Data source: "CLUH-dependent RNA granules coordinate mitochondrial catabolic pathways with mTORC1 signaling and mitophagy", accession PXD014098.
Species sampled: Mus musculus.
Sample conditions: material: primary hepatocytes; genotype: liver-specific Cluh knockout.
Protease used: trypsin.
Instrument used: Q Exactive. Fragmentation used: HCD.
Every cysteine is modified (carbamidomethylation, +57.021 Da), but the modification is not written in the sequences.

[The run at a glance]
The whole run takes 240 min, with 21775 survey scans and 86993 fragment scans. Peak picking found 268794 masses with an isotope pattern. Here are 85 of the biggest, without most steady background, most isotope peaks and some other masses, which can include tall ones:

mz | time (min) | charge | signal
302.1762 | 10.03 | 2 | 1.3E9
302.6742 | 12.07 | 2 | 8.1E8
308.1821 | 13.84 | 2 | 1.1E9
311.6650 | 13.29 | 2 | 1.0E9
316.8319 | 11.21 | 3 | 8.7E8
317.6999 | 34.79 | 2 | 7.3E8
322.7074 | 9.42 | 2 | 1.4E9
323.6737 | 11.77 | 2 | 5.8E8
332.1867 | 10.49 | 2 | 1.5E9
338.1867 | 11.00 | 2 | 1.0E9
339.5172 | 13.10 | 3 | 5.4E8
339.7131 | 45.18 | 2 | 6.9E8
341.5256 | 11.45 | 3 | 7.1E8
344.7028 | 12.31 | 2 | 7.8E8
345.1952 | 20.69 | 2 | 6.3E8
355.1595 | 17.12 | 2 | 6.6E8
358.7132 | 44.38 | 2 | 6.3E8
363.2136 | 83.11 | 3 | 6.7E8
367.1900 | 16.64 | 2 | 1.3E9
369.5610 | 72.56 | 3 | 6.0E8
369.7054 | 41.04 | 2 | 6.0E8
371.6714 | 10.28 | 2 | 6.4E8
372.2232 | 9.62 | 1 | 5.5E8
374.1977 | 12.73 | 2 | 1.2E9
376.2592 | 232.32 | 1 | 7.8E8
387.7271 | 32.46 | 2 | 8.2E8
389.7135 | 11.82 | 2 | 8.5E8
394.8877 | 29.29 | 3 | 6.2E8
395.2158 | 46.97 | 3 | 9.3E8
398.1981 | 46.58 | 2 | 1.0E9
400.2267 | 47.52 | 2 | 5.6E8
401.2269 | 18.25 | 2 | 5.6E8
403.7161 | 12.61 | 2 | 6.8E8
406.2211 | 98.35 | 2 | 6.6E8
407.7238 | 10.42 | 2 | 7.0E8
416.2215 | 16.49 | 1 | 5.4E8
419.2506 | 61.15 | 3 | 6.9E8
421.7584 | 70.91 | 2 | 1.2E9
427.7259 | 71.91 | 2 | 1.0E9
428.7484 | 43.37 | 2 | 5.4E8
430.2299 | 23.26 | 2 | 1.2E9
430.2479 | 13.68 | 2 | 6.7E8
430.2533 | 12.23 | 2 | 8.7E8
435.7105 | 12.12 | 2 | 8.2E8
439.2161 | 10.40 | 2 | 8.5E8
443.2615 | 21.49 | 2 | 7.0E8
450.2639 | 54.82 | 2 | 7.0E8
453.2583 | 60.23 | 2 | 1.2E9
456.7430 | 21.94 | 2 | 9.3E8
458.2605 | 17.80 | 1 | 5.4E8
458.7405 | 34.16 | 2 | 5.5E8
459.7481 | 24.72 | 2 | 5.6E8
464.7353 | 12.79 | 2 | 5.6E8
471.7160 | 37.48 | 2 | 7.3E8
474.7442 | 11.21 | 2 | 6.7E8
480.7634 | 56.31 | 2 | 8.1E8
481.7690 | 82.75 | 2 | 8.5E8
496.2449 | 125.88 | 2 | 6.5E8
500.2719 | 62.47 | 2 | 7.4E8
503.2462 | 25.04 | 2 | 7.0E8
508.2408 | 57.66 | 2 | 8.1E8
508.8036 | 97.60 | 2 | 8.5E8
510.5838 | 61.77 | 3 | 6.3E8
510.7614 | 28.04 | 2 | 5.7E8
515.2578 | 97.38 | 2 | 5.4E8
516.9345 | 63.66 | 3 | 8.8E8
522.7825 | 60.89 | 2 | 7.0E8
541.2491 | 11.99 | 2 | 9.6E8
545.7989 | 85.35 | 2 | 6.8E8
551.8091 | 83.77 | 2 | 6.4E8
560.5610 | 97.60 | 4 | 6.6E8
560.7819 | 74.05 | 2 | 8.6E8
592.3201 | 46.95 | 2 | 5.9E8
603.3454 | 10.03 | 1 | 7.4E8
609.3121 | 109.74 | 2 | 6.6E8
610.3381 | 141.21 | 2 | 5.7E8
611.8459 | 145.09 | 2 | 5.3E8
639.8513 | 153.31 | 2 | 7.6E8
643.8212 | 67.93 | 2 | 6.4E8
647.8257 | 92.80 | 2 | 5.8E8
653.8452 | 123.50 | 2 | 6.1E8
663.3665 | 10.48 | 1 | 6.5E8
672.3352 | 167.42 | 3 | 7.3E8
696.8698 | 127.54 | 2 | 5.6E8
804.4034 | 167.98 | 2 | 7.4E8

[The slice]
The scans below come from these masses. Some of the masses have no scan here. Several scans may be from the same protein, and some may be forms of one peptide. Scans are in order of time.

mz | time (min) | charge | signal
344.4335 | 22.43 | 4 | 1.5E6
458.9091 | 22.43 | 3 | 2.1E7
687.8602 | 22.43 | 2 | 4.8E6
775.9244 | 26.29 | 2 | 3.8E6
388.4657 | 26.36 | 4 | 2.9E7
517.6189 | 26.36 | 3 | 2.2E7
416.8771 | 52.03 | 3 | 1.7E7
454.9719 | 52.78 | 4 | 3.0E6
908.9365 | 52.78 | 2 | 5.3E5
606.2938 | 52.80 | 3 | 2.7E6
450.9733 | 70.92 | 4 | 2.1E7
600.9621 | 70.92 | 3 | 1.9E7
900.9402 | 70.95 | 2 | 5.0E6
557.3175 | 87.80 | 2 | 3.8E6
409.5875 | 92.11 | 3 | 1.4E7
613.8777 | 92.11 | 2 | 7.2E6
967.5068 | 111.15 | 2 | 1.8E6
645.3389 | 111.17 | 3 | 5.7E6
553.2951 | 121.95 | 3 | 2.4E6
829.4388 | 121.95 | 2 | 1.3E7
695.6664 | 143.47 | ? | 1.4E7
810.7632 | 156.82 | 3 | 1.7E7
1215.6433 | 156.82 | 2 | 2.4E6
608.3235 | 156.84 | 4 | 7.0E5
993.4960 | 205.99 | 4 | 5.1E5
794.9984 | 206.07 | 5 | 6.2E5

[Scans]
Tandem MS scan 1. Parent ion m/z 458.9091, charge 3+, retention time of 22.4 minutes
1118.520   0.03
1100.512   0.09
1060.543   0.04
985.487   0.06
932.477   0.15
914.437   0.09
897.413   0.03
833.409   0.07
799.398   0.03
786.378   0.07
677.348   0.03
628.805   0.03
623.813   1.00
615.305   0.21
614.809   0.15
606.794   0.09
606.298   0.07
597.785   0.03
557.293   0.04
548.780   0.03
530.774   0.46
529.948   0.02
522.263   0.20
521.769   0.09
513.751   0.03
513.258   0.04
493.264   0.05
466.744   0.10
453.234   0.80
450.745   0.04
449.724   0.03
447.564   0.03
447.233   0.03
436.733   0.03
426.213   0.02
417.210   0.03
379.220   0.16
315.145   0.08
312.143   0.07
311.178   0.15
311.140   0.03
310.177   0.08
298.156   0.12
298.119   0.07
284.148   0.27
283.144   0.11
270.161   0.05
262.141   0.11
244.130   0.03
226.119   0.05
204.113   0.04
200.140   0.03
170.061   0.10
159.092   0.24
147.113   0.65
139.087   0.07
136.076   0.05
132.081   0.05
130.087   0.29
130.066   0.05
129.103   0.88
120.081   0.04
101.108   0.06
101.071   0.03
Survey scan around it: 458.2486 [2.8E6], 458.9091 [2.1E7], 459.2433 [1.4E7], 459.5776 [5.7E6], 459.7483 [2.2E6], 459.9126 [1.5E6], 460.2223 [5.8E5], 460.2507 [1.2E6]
Rank 1: KWQVSREAQDK
Conf.: 99%
Also possible: none
Protein: Acetyl-CoA acetyltransferase, cytosolic (Acat2, Q8CAY6)
Annotation: 147.113 y1; 262.141 y2; 833.409 y7; 417.210 y7^2+; 932.477 y8; 466.744 y8^2+; 1060.543 y9; 530.774 y9^2+; 623.813 y10^2+; 493.264 b8^2+; 557.293 b9^2+; 614.809 b10^2+; 129.103 y1-H2O; 130.087 y1-NH3; 244.130 y2-H2O; 521.769 y9-H2O^2+; 522.263 y9-NH3^2+; 615.305 y10-NH3^2+; 298.156 b2-NH3; 426.213 b3-NH3; 548.780 b9-NH3^2+; 606.298 b10-NH3^2+; 101.108 a1; 453.234 parent-NH3^3+; 315.145 int(WQ); 101.071 Q immonium; 159.092 W immonium; 606.794 b10-NH3^2+ M+1

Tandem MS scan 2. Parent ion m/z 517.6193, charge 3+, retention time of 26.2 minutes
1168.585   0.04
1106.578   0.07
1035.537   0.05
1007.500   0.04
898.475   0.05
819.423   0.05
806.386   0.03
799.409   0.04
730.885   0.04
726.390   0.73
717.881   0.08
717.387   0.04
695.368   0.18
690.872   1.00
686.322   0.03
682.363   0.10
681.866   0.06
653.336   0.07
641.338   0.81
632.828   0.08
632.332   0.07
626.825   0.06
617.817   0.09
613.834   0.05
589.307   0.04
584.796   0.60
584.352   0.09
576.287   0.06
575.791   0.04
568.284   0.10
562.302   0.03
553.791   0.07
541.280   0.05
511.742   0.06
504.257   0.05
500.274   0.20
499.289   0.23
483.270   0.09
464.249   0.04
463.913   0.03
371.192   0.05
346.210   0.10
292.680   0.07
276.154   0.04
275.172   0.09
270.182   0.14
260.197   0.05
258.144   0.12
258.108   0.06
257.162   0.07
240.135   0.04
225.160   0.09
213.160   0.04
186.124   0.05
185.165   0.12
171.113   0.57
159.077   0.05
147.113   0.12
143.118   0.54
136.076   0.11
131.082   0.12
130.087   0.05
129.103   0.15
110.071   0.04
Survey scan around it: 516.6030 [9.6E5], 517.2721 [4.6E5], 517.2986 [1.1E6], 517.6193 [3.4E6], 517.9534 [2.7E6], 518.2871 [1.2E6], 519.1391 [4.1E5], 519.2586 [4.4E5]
Rank 1: VAVLSQNRAEHAQK
Conf.: 99%
Also possible: none
Protein: Acetyl-CoA acetyltransferase, cytosolic (Acat2, Q8CAY6)
Annotation: 147.113 y1; 275.172 y2; 346.210 y3; 483.270 y4; 541.280 y9^2+; 1168.585 y10; 584.796 y10^2+; 641.338 y11^2+; 690.872 y12^2+; 726.390 y13^2+; 171.113 b2; 270.182 b3; 129.103 y1-H2O; 130.087 y1-NH3; 257.162 y2-H2O; 258.144 y2-NH3; 575.791 y10-H2O^2+; 576.287 y10-NH3^2+; 632.332 y11-H2O^2+; 632.828 y11-NH3^2+; 681.866 y12-H2O^2+; 682.363 y12-NH3^2+; 717.387 y13-H2O^2+; 717.881 y13-NH3^2+; 695.368 b7-NH3; 143.118 a2; 185.165 int(VL-CO); 213.160 int(VL); 110.071 H immonium

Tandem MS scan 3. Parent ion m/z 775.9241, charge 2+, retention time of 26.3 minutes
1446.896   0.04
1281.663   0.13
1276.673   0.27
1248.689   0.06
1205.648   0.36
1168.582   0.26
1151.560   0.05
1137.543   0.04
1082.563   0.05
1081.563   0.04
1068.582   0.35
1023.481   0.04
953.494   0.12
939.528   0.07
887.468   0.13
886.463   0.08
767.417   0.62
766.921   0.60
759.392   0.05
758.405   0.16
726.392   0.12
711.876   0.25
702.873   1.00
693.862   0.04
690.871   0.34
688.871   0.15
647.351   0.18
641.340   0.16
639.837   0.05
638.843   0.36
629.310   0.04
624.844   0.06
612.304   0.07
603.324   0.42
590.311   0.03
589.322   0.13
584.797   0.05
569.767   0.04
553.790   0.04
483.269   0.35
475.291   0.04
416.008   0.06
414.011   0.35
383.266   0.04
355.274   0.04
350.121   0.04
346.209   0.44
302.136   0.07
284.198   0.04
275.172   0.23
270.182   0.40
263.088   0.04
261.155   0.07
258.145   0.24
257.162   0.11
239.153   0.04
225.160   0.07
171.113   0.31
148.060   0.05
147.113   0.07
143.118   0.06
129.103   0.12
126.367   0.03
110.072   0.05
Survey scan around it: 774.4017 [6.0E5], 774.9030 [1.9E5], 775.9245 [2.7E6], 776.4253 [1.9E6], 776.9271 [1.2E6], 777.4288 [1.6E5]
The same neutral mass as scan 2, in a different charge state and at about the same time. The peaks in common include scan 2's y2, y3, y4, y10, y10^2+, y11^2+, y12^2+ and y13^2+.
Rank 1: VAVLSQNRAEHAQK
Conf.: 99%
Also possible: none
Protein: Acetyl-CoA acetyltransferase, cytosolic (Acat2, Q8CAY6)
Annotation: 147.113 y1; 275.172 y2; 346.209 y3; 483.269 y4; 953.494 y8; 1168.582 y10; 584.797 y10^2+; 1281.663 y11; 641.340 y11^2+; 690.871 y12^2+; 726.392 y13^2+; 171.113 b2; 270.182 b3; 383.266 b4; 1068.582 b10; 1205.648 b11; 603.324 b11^2+; 1276.673 b12; 638.843 b12^2+; 702.873 b13^2+; 129.103 y1-H2O; 257.162 y2-H2O; 258.145 y2-NH3; 1151.560 y10-NH3; 693.862 b13-H2O^2+; 143.118 a2; 355.274 a4; 1248.689 a12; 766.921 parent-H2O^2+; 767.417 parent-NH3^2+; 284.198 int(AVL); 110.072 H immonium

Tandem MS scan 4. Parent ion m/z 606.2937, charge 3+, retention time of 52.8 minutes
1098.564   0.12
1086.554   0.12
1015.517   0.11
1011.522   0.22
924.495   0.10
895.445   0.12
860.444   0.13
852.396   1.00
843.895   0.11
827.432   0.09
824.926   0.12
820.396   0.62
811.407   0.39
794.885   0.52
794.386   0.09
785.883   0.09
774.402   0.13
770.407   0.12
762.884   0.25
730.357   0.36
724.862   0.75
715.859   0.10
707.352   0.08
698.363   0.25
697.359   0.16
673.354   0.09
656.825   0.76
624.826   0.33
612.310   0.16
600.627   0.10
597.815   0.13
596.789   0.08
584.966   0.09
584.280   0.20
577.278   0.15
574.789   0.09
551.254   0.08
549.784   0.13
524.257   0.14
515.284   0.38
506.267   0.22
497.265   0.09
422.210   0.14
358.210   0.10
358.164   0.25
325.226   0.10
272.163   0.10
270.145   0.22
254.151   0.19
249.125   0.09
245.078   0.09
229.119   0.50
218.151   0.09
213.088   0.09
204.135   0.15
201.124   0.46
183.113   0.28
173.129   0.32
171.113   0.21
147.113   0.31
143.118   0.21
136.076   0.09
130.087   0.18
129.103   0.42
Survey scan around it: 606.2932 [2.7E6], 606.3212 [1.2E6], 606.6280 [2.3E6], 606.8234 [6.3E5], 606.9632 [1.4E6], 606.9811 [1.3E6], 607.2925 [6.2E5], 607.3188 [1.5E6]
Rank 1: IDEFPRHGSNLEAM(+15.99)GK
Conf.: 99%
Also possible: none
Protein: Acetyl-CoA acetyltransferase, cytosolic (Acat2, Q8CAY6)
Annotation: 147.113 y1; 204.135 y2; 422.210 y4; 551.254 y5; 656.825 y12^2+; 730.357 y13^2+; 794.885 y14^2+; 852.396 y15^2+; 229.119 b2; 358.164 b3; 895.445 b7; 577.278 b10^2+; 129.103 y1-H2O; 130.087 y1-NH3; 358.210 y4-CH4SO; 624.826 y12-CH4SO^2+; 698.363 y13-CH4SO^2+; 762.884 y14-CH4SO^2+; 785.883 y14-H2O^2+; 820.396 y15-CH4SO^2+; 843.895 y15-NH3^2+; 584.280 b5-H2O; 724.862 b13-H2O^2+; 201.124 a2; 584.966 parent-CH4SO^3+; 600.627 parent-NH3^3+; 245.078 int(DE)
Looks chimeric with: LSSLNLDNHAK, charge 2, m/z 606.32; its peaks: 218.151 y2; 515.284 b5; 811.407 y7; 924.495 y8; 1011.522 y9; 1098.564 y10

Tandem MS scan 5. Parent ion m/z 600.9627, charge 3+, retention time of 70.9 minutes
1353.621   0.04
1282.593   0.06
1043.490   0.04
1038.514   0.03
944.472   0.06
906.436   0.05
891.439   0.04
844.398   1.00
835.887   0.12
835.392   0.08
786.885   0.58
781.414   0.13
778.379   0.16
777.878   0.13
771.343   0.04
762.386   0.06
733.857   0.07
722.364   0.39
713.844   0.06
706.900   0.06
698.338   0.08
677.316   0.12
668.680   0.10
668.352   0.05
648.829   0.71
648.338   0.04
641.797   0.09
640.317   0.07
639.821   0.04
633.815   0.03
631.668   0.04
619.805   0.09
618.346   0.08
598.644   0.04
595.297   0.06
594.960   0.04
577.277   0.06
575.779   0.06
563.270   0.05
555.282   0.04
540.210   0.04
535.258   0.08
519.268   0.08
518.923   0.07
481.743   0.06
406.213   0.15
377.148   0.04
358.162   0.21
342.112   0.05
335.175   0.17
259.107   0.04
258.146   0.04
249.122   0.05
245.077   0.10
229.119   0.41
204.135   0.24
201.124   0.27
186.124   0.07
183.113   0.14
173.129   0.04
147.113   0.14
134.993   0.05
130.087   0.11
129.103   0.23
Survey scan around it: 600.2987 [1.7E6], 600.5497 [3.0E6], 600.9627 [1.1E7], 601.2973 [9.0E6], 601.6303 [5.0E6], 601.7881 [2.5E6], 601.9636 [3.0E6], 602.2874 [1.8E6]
Compared with scan 4, the neutral mass is about 15.99 Da lighter. Recurring here: that scan's b2, b3, b10^2+, y1 and y2. Shifted by that mass, divided by the ion's charge: scan 4's y4 to 406.213, y5 to 535.258, y12^2+ to 648.829, y13^2+ to 722.364, y14^2+ to 786.885.
Rank 1: IDEFPRHGSNLEAMGK
Conf.: 99%
Also possible: none
Protein: Acetyl-CoA acetyltransferase, cytosolic (Acat2, Q8CAY6)
Annotation: 147.113 y1; 204.135 y2; 335.175 y3; 406.213 y4; 535.258 y5; 648.338 y6; 762.386 y7; 906.436 y9; 1043.490 y10; 648.829 y12^2+; 722.364 y13^2+; 786.885 y14^2+; 844.398 y15^2+; 563.270 y15^3+; 229.119 b2; 358.162 b3; 577.277 b10^2+; 633.815 b11^2+; 698.338 b12^2+; 733.857 b13^2+; 129.103 y1-H2O; 130.087 y1-NH3; 186.124 y2-H2O; 639.821 y12-H2O^2+; 640.317 y12-NH3^2+; 713.844 y13-NH3^2+; 777.878 y14-H2O^2+; 778.379 y14-NH3^2+; 835.392 y15-H2O^2+; 835.887 y15-NH3^2+; 201.124 a2; 594.960 parent-H2O^3+; 245.077 int(DE); 259.107 int(GSN); 595.297 parent-H2O^3+ M+1

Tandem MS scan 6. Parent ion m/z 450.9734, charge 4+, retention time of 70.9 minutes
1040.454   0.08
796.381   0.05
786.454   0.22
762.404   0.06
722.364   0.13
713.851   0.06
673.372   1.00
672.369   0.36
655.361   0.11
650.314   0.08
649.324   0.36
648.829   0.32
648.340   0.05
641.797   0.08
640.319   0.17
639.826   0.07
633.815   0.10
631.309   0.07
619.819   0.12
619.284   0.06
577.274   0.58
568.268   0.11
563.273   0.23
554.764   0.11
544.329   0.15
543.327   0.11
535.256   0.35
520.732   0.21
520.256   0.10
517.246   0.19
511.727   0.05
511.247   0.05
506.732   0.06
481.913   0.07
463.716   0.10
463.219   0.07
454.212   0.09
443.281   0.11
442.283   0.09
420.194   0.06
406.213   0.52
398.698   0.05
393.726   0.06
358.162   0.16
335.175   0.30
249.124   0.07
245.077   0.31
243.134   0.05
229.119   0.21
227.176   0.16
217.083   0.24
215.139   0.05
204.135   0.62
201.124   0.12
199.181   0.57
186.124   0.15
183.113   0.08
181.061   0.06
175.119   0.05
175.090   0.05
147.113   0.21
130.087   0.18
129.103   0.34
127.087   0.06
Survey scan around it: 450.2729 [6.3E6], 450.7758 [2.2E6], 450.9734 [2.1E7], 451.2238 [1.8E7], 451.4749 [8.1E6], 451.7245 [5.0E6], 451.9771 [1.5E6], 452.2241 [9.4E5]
Same neutral mass as scan 5, at another charge and at about the same time. The peaks in common include that scan's y2, y3, y4, y5, y6, y12^2+, y13^2+ and y15^3+.
Rank 1: IDEFPRHGSNLEAMGK
Conf.: 99%
Also possible: none
Protein: Acetyl-CoA acetyltransferase, cytosolic (Acat2, Q8CAY6)
Annotation: 147.113 y1; 204.135 y2; 335.175 y3; 406.213 y4; 535.256 y5; 648.340 y6; 648.829 y12^2+; 722.364 y13^2+; 481.913 y13^3+; 563.273 y15^3+; 229.119 b2; 358.162 b3; 520.256 b9^2+; 577.274 b10^2+; 633.815 b11^2+; 129.103 y1-H2O; 130.087 y1-NH3; 186.124 y2-H2O; 517.246 y5-H2O; 631.309 y6-NH3; 639.826 y12-H2O^2+; 640.319 y12-NH3^2+; 713.851 y13-NH3^2+; 511.247 b9-H2O^2+; 568.268 b10-H2O^2+; 201.124 a2; 215.139 int(LE-CO); 217.083 int(DE-CO); 243.134 int(LE); 245.077 int(DE)

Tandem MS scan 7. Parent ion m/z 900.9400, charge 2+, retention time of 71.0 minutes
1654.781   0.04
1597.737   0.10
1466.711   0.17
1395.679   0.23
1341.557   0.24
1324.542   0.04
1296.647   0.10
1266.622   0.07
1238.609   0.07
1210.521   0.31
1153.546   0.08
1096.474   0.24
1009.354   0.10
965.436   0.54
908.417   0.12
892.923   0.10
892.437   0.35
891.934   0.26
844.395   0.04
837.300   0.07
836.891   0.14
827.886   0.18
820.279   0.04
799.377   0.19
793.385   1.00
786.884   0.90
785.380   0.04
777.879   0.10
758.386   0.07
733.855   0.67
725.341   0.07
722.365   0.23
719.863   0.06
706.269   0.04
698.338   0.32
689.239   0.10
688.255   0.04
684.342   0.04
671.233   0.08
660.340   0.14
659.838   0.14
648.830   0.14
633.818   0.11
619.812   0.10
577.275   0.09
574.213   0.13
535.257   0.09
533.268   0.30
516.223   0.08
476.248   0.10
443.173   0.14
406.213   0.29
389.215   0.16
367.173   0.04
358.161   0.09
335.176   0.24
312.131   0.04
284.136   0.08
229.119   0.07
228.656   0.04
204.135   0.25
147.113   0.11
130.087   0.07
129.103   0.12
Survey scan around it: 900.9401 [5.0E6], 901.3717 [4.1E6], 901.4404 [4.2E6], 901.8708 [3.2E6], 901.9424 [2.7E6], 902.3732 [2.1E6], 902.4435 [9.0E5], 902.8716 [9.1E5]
The same neutral mass as scan 5, at another charge and at about the same time. Shared peaks include scan 5's y2, y3, y4, y5, y12^2+, y13^2+, y14^2+ and y15^2+.
Rank 1: IDEFPRHGSNLEAMGK
Conf.: 99%
Also possible: none
Protein: Acetyl-CoA acetyltransferase, cytosolic (Acat2, Q8CAY6)
Annotation: 147.113 y1; 204.135 y2; 335.176 y3; 406.213 y4; 535.257 y5; 1296.647 y12; 648.830 y12^2+; 722.365 y13^2+; 786.884 y14^2+; 844.395 y15^2+; 229.119 b2; 358.161 b3; 758.386 b6; 1153.546 b10; 577.275 b10^2+; 1266.622 b11; 633.818 b11^2+; 1395.679 b12; 698.338 b12^2+; 1466.711 b13; 733.855 b13^2+; 1597.737 b14; 799.377 b14^2+; 1654.781 b15; 827.886 b15^2+; 129.103 y1-H2O; 130.087 y1-NH3; 777.879 y14-H2O^2+; 725.341 b13-NH3^2+; 891.934 parent-H2O^2+; 892.437 parent-NH3^2+
Looks chimeric with: MGGGGTMNMGDPYGSGGQK, charge 2, m/z 901.37; its peaks: 389.215 y4; 476.248 y5; 533.268 y6; 706.269 b8; 793.385 y8; 908.417 y9; 965.436 y10; 1009.354 b11; 1096.474 y11; 1210.521 y12; 1341.557 y13

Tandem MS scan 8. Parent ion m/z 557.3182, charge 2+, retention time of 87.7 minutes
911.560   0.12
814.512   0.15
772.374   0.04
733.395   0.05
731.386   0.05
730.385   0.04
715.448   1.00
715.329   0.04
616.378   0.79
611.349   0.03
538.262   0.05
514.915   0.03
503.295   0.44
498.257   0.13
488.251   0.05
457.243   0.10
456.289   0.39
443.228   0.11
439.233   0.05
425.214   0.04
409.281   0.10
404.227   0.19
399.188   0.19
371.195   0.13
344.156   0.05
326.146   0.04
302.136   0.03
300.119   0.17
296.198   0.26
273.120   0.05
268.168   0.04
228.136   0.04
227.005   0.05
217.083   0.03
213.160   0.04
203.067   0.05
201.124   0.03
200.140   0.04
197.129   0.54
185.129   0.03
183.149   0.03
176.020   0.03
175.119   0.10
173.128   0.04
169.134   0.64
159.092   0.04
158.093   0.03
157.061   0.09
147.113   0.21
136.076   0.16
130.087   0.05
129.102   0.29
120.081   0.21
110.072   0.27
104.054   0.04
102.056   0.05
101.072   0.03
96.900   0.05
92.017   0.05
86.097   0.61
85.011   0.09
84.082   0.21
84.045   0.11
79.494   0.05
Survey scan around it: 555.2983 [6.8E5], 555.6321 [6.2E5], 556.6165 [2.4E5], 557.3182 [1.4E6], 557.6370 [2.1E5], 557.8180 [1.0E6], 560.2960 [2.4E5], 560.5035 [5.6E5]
Rank 1: SDPVVIVSAAR
Conf.: 99%
Also possible: none
Protein: Acetyl-CoA acetyltransferase, cytosolic (Acat2, Q8CAY6)
Annotation: 175.119 y1; 404.227 y4; 503.295 y5; 616.378 y6; 715.448 y7; 814.512 y8; 456.289 y9^2+; 203.067 b2; 300.119 b3; 399.188 b4; 498.257 b5; 158.093 y1-NH3; 371.195 a4; 169.134 int(PV-CO); 197.129 int(PV); 213.160 int(VI); 296.198 int(PVV); 409.281 int(PVVI); 86.097 L/I immonium

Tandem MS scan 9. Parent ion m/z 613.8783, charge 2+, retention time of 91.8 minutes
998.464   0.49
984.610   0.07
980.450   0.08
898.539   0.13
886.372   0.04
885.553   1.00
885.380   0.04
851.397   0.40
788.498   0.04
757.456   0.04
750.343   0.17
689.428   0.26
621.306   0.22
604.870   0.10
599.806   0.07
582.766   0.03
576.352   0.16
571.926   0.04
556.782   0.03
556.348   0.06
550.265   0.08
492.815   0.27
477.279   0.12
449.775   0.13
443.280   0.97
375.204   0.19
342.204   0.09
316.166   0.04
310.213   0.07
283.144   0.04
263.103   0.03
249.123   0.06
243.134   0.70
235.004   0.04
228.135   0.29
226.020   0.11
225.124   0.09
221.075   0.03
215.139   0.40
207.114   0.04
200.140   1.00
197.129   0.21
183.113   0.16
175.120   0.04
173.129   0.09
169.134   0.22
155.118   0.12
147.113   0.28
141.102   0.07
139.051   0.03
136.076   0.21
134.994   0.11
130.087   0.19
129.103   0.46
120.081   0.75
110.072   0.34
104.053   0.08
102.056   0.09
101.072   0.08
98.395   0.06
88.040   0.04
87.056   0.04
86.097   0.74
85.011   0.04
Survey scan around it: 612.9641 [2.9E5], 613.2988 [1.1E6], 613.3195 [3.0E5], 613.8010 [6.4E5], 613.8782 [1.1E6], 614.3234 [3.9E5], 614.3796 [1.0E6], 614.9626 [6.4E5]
Rank 1: EIVPVLVSSRK
Conf.: 99%
Also possible: none
Protein: Acetyl-CoA acetyltransferase, cytosolic (Acat2, Q8CAY6)
Annotation: 147.113 y1; 477.279 y4; 576.352 y5; 689.428 y6; 788.498 y7; 885.553 y8; 443.280 y8^2+; 492.815 y9^2+; 243.134 b2; 342.204 b3; 129.103 y1-H2O; 130.087 y1-NH3; 225.124 b2-H2O; 102.056 a1; 215.139 a2; 604.870 parent-H2O^2+; 169.134 int(VP-CO); 197.129 int(VP); 310.213 int(IVP); 86.097 L/I immonium

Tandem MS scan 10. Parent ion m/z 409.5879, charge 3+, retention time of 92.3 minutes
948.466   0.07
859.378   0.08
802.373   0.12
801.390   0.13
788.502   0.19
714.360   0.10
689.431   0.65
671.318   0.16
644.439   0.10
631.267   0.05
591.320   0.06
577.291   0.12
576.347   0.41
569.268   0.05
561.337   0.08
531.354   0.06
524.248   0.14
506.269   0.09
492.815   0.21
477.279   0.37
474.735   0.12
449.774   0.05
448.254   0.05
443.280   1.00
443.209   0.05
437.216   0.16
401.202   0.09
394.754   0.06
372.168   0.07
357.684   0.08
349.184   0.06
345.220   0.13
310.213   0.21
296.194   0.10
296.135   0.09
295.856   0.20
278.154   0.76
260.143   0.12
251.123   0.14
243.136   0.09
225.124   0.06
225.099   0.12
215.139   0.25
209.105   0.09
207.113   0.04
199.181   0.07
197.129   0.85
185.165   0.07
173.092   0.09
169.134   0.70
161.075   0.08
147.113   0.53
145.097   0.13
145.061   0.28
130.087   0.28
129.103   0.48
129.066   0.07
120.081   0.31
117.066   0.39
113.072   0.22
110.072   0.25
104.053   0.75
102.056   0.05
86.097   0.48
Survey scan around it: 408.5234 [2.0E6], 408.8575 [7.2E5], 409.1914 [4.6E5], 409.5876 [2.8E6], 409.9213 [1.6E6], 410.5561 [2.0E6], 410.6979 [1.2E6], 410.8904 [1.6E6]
The same neutral mass as scan 9, in a different charge state. Shared peaks include scan 9's b2, y1, y4, y5, y6, y7, y8^2+ and y9^2+.
Rank 1: EIVPVLVSSRK
Conf.: 99%
Also possible: none
Protein: Acetyl-CoA acetyltransferase, cytosolic (Acat2, Q8CAY6)
Annotation: 147.113 y1; 477.279 y4; 576.347 y5; 689.431 y6; 345.220 y6^2+; 788.502 y7; 394.754 y7^2+; 443.280 y8^2+; 295.856 y8^3+; 492.815 y9^2+; 243.136 b2; 129.103 y1-H2O; 130.087 y1-NH3; 225.124 b2-H2O; 102.056 a1; 215.139 a2; 310.213 int(IVP); 86.097 L/I immonium

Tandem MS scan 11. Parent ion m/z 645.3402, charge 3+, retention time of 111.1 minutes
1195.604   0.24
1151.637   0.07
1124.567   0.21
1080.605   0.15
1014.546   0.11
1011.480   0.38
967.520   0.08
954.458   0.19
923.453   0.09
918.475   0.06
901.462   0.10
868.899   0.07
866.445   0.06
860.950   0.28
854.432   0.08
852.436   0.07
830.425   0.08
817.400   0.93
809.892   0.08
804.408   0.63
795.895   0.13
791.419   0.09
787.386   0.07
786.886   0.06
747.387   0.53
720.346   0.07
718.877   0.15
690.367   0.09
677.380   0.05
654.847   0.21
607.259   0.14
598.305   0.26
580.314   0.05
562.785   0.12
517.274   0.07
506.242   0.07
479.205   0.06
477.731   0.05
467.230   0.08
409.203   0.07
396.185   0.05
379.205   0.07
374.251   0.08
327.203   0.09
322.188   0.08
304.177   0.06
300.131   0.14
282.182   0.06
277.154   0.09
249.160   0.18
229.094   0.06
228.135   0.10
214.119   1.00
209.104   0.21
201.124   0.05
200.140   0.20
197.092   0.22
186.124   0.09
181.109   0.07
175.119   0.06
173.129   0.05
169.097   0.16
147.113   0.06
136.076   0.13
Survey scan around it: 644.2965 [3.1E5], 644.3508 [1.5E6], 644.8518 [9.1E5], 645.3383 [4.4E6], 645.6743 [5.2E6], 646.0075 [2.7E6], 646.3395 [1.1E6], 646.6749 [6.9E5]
Rank 1: VNINGGAIALGHPLGASGCR
Conf.: 99%
Also possible: none
Protein: a variant or close relative of Acetyl-CoA acetyltransferase, cytosolic (Acat2, Q8CAY6)
Annotation: 175.119 y1; 479.205 y4; 607.259 y6; 720.346 y7; 817.400 y8; 409.203 y8^2+; 954.458 y9; 477.731 y9^2+; 1011.480 y10; 506.242 y10^2+; 1124.567 y11; 562.785 y11^2+; 1195.604 y12; 598.305 y12^2+; 654.847 y13^2+; 690.367 y14^2+; 718.877 y15^2+; 747.387 y16^2+; 804.408 y17^2+; 860.950 y18^2+; 214.119 b2; 327.203 b3; 795.895 y17-NH3^2+; 852.436 y18-NH3^2+; 197.092 b2-NH3; 186.124 a2; 200.140 int(NI-CO); 228.135 int(NI); 229.094 int(NGG); 300.131 int(NGGA)

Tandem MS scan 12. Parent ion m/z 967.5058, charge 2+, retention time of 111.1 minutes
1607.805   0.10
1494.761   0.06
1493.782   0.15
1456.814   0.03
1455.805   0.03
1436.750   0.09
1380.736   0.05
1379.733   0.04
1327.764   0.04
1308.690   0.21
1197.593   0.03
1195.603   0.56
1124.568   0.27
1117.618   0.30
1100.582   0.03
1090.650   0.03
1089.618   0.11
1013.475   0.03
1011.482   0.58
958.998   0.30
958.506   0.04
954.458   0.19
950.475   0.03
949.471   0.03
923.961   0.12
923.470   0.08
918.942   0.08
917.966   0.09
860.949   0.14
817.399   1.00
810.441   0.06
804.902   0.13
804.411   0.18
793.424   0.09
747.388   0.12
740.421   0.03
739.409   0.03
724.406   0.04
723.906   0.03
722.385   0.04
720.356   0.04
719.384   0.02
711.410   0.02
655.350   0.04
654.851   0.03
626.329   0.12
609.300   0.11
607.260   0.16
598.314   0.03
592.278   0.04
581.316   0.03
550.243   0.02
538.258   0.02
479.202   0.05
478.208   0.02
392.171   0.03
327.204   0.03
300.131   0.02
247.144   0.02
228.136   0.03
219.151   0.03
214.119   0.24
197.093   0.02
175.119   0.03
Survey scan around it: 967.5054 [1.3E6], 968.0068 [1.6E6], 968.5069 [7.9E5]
The same neutral mass as scan 11, in a different charge state and at about the same time. Recurring here: scan 11's y10, y11, y12, y12^2+, y13^2+, y16^2+, y17^2+ and y18^2+.
Rank 1: VNINGGAIALGHPLGASGCR
Conf.: 99%
Also possible: none
Protein: a variant or close relative of Acetyl-CoA acetyltransferase, cytosolic (Acat2, Q8CAY6)
Annotation: 175.119 y1; 392.171 y3; 479.202 y4; 550.243 y5; 607.260 y6; 720.356 y7; 817.399 y8; 954.458 y9; 1011.482 y10; 1124.568 y11; 1195.603 y12; 598.314 y12^2+; 1308.690 y13; 654.851 y13^2+; 1379.733 y14; 1436.750 y15; 1493.782 y16; 747.388 y16^2+; 1607.805 y17; 804.411 y17^2+; 860.949 y18^2+; 917.966 y19^2+; 214.119 b2; 327.204 b3; 626.329 b7; 739.409 b8; 810.441 b9; 1117.618 b12; 1327.764 b14; 1455.805 b16; 197.093 b2-NH3; 538.258 b6-NH3; 609.300 b7-NH3; 722.385 b8-NH3; 793.424 b9-NH3; 1100.582 b12-NH3; 1089.618 a12; 958.506 parent-H2O^2+; 958.998 parent-NH3^2+; 228.136 int(NI); 300.131 int(NGGA); 655.350 y13^2+ M+1; 1380.736 y14 M+1; 1456.814 b16 M+1

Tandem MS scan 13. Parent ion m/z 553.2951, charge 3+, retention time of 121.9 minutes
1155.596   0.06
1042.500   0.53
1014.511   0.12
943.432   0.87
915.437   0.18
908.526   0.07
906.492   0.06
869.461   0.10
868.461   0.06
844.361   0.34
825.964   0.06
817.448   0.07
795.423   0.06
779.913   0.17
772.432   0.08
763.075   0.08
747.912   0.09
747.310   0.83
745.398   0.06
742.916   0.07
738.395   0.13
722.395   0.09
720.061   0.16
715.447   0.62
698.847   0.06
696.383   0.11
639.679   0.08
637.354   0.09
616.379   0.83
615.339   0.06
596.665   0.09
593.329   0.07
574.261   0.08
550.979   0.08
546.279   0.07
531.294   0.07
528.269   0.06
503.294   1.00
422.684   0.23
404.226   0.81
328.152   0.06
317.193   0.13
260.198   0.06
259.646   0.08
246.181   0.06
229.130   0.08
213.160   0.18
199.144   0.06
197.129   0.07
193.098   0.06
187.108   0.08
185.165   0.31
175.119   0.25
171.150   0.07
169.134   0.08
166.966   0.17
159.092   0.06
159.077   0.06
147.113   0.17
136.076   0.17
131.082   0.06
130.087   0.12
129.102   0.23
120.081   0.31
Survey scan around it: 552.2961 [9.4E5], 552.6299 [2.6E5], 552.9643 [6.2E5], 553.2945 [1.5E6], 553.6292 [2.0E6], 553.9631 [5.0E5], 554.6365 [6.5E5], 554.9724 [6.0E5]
Compared with scan 8, the neutral mass is about 544.24 Da heavier. The peaks in common include scan 8's y1, y4, y5, y6 and y7. Moved by the same mass: that scan's b2 to 747.310 (b6 here), b3 to 844.361 (b7 here), b4 to 943.432 (b8 here), b5 to 1042.500 (b9 here).
Rank 1: (+42.01)-MNTRSDPVVIVSAAR
Conf.: 99%
Also possible: none
Protein: a variant or close relative of Acetyl-CoA acetyltransferase, cytosolic (Acat2, Q8CAY6)
Annotation: 175.119 y1; 317.193 y3; 404.226 y4; 503.294 y5; 616.379 y6; 715.447 y7; 742.916 y14^2+; 747.310 b6; 844.361 b7; 422.684 b7^2+; 943.432 b8; 1042.500 b9; 229.130 y2-NH3; 915.437 a8; 1014.511 a9; 131.082 int(SA-CO); 159.077 int(SA); 169.134 int(PV-CO); 171.150 int(VV-CO); 185.165 int(VI-CO); 187.108 int(VS); 197.129 int(PV); 199.144 int(VV); 213.160 int(VI)

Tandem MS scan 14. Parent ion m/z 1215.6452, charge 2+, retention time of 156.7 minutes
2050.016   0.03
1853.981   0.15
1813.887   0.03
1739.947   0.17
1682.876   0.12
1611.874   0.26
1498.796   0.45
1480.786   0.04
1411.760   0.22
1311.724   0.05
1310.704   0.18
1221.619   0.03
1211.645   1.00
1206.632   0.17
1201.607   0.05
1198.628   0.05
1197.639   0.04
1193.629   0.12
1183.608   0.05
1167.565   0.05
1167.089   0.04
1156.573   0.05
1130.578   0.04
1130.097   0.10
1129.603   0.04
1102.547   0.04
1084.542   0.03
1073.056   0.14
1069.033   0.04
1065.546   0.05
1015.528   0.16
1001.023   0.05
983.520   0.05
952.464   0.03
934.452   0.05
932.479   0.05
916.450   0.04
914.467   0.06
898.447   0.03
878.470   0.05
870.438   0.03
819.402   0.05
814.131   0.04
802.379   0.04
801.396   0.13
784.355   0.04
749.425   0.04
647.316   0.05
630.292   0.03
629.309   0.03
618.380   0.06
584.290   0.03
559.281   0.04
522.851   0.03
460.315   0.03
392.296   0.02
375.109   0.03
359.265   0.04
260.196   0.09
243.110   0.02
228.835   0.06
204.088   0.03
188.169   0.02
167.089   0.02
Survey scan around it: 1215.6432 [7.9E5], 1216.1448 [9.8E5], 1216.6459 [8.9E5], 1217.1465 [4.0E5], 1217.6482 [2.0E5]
Rank 1: TAIGSFNGALSTVPVHEMGTTVIK
Conf.: 99%
Also possible: none
Protein: Acetyl-CoA acetyltransferase, cytosolic (Acat2, Q8CAY6)
Annotation: 260.196 y2; 359.265 y3; 460.315 y4; 618.380 y6; 749.425 y7; 878.470 y8; 1015.528 y9; 1211.645 y11; 1310.704 y12; 1411.760 y13; 1498.796 y14; 1611.874 y15; 1739.947 y17; 1853.981 y18; 1001.023 y19^2+; 1073.056 y21^2+; 1129.603 y22^2+; 819.402 b9; 932.479 b10; 1193.629 y11-H2O; 1480.786 y14-H2O; 559.281 b6-H2O; 801.396 b9-H2O; 802.379 b9-NH3; 914.467 b10-H2O; 1102.547 b12-H2O; 1201.607 b13-H2O; 898.447 b18-NH3^2+; 1206.632 parent-H2O^2+; 243.110 int(NGA); 1130.097 y22^2+ M+1

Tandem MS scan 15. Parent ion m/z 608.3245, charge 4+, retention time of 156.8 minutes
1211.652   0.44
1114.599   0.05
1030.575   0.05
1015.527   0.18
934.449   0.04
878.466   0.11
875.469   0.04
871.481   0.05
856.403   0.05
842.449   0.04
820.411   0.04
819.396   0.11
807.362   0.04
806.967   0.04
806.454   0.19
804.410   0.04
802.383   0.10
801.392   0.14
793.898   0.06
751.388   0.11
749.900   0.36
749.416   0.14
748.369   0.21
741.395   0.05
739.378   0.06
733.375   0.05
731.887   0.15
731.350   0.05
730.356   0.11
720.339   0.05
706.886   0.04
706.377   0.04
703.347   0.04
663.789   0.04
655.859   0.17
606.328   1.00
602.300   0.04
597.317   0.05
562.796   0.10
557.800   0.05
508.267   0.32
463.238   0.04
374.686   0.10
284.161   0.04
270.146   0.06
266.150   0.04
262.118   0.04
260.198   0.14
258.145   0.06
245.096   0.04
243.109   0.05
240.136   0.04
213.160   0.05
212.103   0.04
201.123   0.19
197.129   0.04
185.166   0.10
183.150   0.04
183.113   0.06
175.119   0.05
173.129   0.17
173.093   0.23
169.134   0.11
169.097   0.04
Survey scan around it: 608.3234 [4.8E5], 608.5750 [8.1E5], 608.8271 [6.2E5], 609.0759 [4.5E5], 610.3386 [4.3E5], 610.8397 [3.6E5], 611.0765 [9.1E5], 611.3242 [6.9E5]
Same neutral mass as scan 14, at another charge and at about the same time. The peaks in common include that scan's b9, y2, y7, y8, y9 and y11.
Rank 1: TAIGSFNGALSTVPVHEMGTTVIK
Conf.: 99%
Also possible: none
Protein: Acetyl-CoA acetyltransferase, cytosolic (Acat2, Q8CAY6)
Annotation: 260.198 y2; 749.416 y7; 878.466 y8; 1015.527 y9; 508.267 y9^2+; 1114.599 y10; 557.800 y10^2+; 1211.652 y11; 606.328 y11^2+; 655.859 y12^2+; 706.377 y13^2+; 749.900 y14^2+; 806.454 y15^2+; 173.093 b2; 748.369 b8; 819.396 b9; 597.317 y11-H2O^2+; 741.395 y14-NH3^2+; 730.356 b8-H2O; 731.350 b8-NH3; 801.392 b9-H2O; 802.383 b9-NH3; 169.134 int(VP-CO); 173.129 int(LS-CO); 183.113 int(LS-H2O); 185.166 int(VI-CO); 197.129 int(VP); 201.123 int(LS); 213.160 int(VI); 240.136 int(IGS-H2O); 243.109 int(NGA); 258.145 int(IGS); 262.118 int(FN)

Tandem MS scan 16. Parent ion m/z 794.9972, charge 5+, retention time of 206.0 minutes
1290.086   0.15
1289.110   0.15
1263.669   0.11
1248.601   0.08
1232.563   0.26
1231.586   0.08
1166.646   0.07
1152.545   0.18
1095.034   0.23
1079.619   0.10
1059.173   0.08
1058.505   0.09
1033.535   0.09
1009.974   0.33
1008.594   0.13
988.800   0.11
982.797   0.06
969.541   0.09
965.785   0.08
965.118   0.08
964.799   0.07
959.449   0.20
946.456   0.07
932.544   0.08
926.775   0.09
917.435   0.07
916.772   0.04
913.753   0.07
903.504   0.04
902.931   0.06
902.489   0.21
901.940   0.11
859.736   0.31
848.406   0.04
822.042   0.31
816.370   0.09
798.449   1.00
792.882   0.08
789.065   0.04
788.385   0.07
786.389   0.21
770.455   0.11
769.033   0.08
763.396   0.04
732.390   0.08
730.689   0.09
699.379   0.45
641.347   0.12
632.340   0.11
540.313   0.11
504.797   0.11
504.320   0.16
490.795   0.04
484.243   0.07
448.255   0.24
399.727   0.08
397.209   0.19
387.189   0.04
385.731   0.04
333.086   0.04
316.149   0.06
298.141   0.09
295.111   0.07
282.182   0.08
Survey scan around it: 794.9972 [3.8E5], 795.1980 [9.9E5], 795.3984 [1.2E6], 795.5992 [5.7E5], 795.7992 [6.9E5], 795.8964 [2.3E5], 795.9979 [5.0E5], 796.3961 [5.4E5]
Rank 1: TGVRVGEVPLADSILCDGLTDAFHNYHMGITAENVAK
Conf.: 90%
Also possible: none
Protein: a variant or close relative of Acetyl-CoA acetyltransferase, cytosolic (Acat2, Q8CAY6)
Annotation: 732.390 y7; 902.489 y9; 1033.535 y10; 792.882 y14^2+; 901.940 y16^2+; 959.449 y17^2+; 1009.974 y18^2+; 1095.034 y20^2+; 1152.545 y21^2+; 1232.563 y22^2+; 822.042 y22^3+; 1289.110 y23^2+; 859.736 y23^3+; 964.799 y26^3+; 1058.505 y29^3+; 699.379 b7; 798.449 b8; 399.727 b8^2+; 448.255 b9^2+; 1008.594 b10; 504.797 b10^2+; 1079.619 b11; 540.313 b11^2+; 641.347 b13^2+; 1263.669 b13-H2O; 632.340 b13-H2O^2+; 770.455 a8; 282.182 int(PLA); 298.141 int(DSI-H2O); 316.149 int(DSI); 333.086 int(CDG); 387.189 int(LADS); 397.209 int(PLAD); 484.243 int(PLADS)

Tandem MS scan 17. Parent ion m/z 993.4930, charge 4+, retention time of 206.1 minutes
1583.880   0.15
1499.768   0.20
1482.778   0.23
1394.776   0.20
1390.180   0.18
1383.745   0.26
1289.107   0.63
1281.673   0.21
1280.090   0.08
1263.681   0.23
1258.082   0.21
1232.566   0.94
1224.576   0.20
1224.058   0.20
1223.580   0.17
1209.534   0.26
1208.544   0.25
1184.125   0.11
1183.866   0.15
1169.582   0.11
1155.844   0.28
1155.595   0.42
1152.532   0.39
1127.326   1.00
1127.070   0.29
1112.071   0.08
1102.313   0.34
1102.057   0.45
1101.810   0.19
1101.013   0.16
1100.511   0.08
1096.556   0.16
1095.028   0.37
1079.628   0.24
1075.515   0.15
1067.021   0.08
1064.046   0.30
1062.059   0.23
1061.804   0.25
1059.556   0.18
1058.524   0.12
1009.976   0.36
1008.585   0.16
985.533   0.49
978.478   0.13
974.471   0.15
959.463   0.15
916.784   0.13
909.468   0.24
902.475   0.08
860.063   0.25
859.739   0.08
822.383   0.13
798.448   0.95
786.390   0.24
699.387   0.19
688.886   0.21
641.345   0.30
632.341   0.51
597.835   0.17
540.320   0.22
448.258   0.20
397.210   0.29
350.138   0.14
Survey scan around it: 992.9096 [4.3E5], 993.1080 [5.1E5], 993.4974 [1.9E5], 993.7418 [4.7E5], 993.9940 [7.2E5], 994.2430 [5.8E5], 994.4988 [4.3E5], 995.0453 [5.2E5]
The same neutral mass as scan 16, in a different charge state and at about the same time. Shared peaks include that scan's y17^2+, y18^2+, y20^2+, y21^2+, y22^2+, y23^2+, y23^3+ and y29^3+.
Rank 1: TGVRVGEVPLADSILCDGLTDAFHNYHMGITAENVAK
Conf.: 90%
Also possible: none
Protein: a variant or close relative of Acetyl-CoA acetyltransferase, cytosolic (Acat2, Q8CAY6)
Annotation: 959.463 y17^2+; 1009.976 y18^2+; 1095.028 y20^2+; 1152.532 y21^2+; 1232.566 y22^2+; 1289.107 y23^2+; 859.739 y23^3+; 1058.524 y29^3+; 699.387 b7; 798.448 b8; 448.258 b9^2+; 1008.585 b10; 1079.628 b11; 540.320 b11^2+; 597.835 b12^2+; 1281.673 b13; 641.345 b13^2+; 1394.776 b14; 1223.580 y22-H2O^2+; 1224.058 y22-NH3^2+; 1280.090 y23-H2O^2+; 1263.681 b13-H2O; 632.341 b13-H2O^2+; 688.886 b14-H2O^2+; 1112.071 b22-NH3^2+; 397.210 int(PLAD)

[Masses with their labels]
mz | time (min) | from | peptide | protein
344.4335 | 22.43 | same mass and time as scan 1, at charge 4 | KWQVSREAQDK | Acat2
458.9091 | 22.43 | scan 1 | KWQVSREAQDK | Acat2
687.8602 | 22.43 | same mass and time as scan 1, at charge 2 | KWQVSREAQDK | Acat2
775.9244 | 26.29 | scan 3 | VAVLSQNRAEHAQK | Acat2
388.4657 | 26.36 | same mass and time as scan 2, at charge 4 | VAVLSQNRAEHAQK | Acat2
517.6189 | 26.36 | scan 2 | VAVLSQNRAEHAQK | Acat2
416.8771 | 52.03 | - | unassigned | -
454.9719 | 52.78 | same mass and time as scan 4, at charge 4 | IDEFPRHGSNLEAM(+15.99)GK | Acat2
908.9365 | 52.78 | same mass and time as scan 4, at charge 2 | IDEFPRHGSNLEAM(+15.99)GK | Acat2
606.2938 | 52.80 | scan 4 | IDEFPRHGSNLEAM(+15.99)GK | Acat2
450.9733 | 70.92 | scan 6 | IDEFPRHGSNLEAMGK | Acat2
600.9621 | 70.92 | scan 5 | IDEFPRHGSNLEAMGK | Acat2
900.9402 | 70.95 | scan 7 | IDEFPRHGSNLEAMGK | Acat2
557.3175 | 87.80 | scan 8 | SDPVVIVSAAR | Acat2
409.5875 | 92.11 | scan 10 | EIVPVLVSSRK | Acat2
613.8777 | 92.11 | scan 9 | EIVPVLVSSRK | Acat2
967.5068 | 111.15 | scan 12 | VNINGGAIALGHPLGASGCR | a variant or close relative of Acat2
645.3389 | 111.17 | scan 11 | VNINGGAIALGHPLGASGCR | a variant or close relative of Acat2
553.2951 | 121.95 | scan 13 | (+42.01)-MNTRSDPVVIVSAAR | a variant or close relative of Acat2
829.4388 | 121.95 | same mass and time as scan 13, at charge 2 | (+42.01)-MNTRSDPVVIVSAAR | a variant or close relative of Acat2
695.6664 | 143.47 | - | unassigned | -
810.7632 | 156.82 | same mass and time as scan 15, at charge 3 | TAIGSFNGALSTVPVHEMGTTVIK | Acat2
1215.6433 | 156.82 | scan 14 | TAIGSFNGALSTVPVHEMGTTVIK | Acat2
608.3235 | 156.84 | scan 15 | TAIGSFNGALSTVPVHEMGTTVIK | Acat2
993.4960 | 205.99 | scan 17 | TGVRVGEVPLADSILCDGLTDAFHNYHMGITAENVAK | a variant or close relative of Acat2
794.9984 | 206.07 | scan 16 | TGVRVGEVPLADSILCDGLTDAFHNYHMGITAENVAK | a variant or close relative of Acat2

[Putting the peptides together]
- Scans 1, 2, 3, 4, 5, 6, 7, 8, 9, 10, 11, 12, 13, 14, 15, 16 and 17: 9 peptides of Acetyl-CoA acetyltransferase, cytosolic (Acat2, Q8CAY6) or of its close relatives.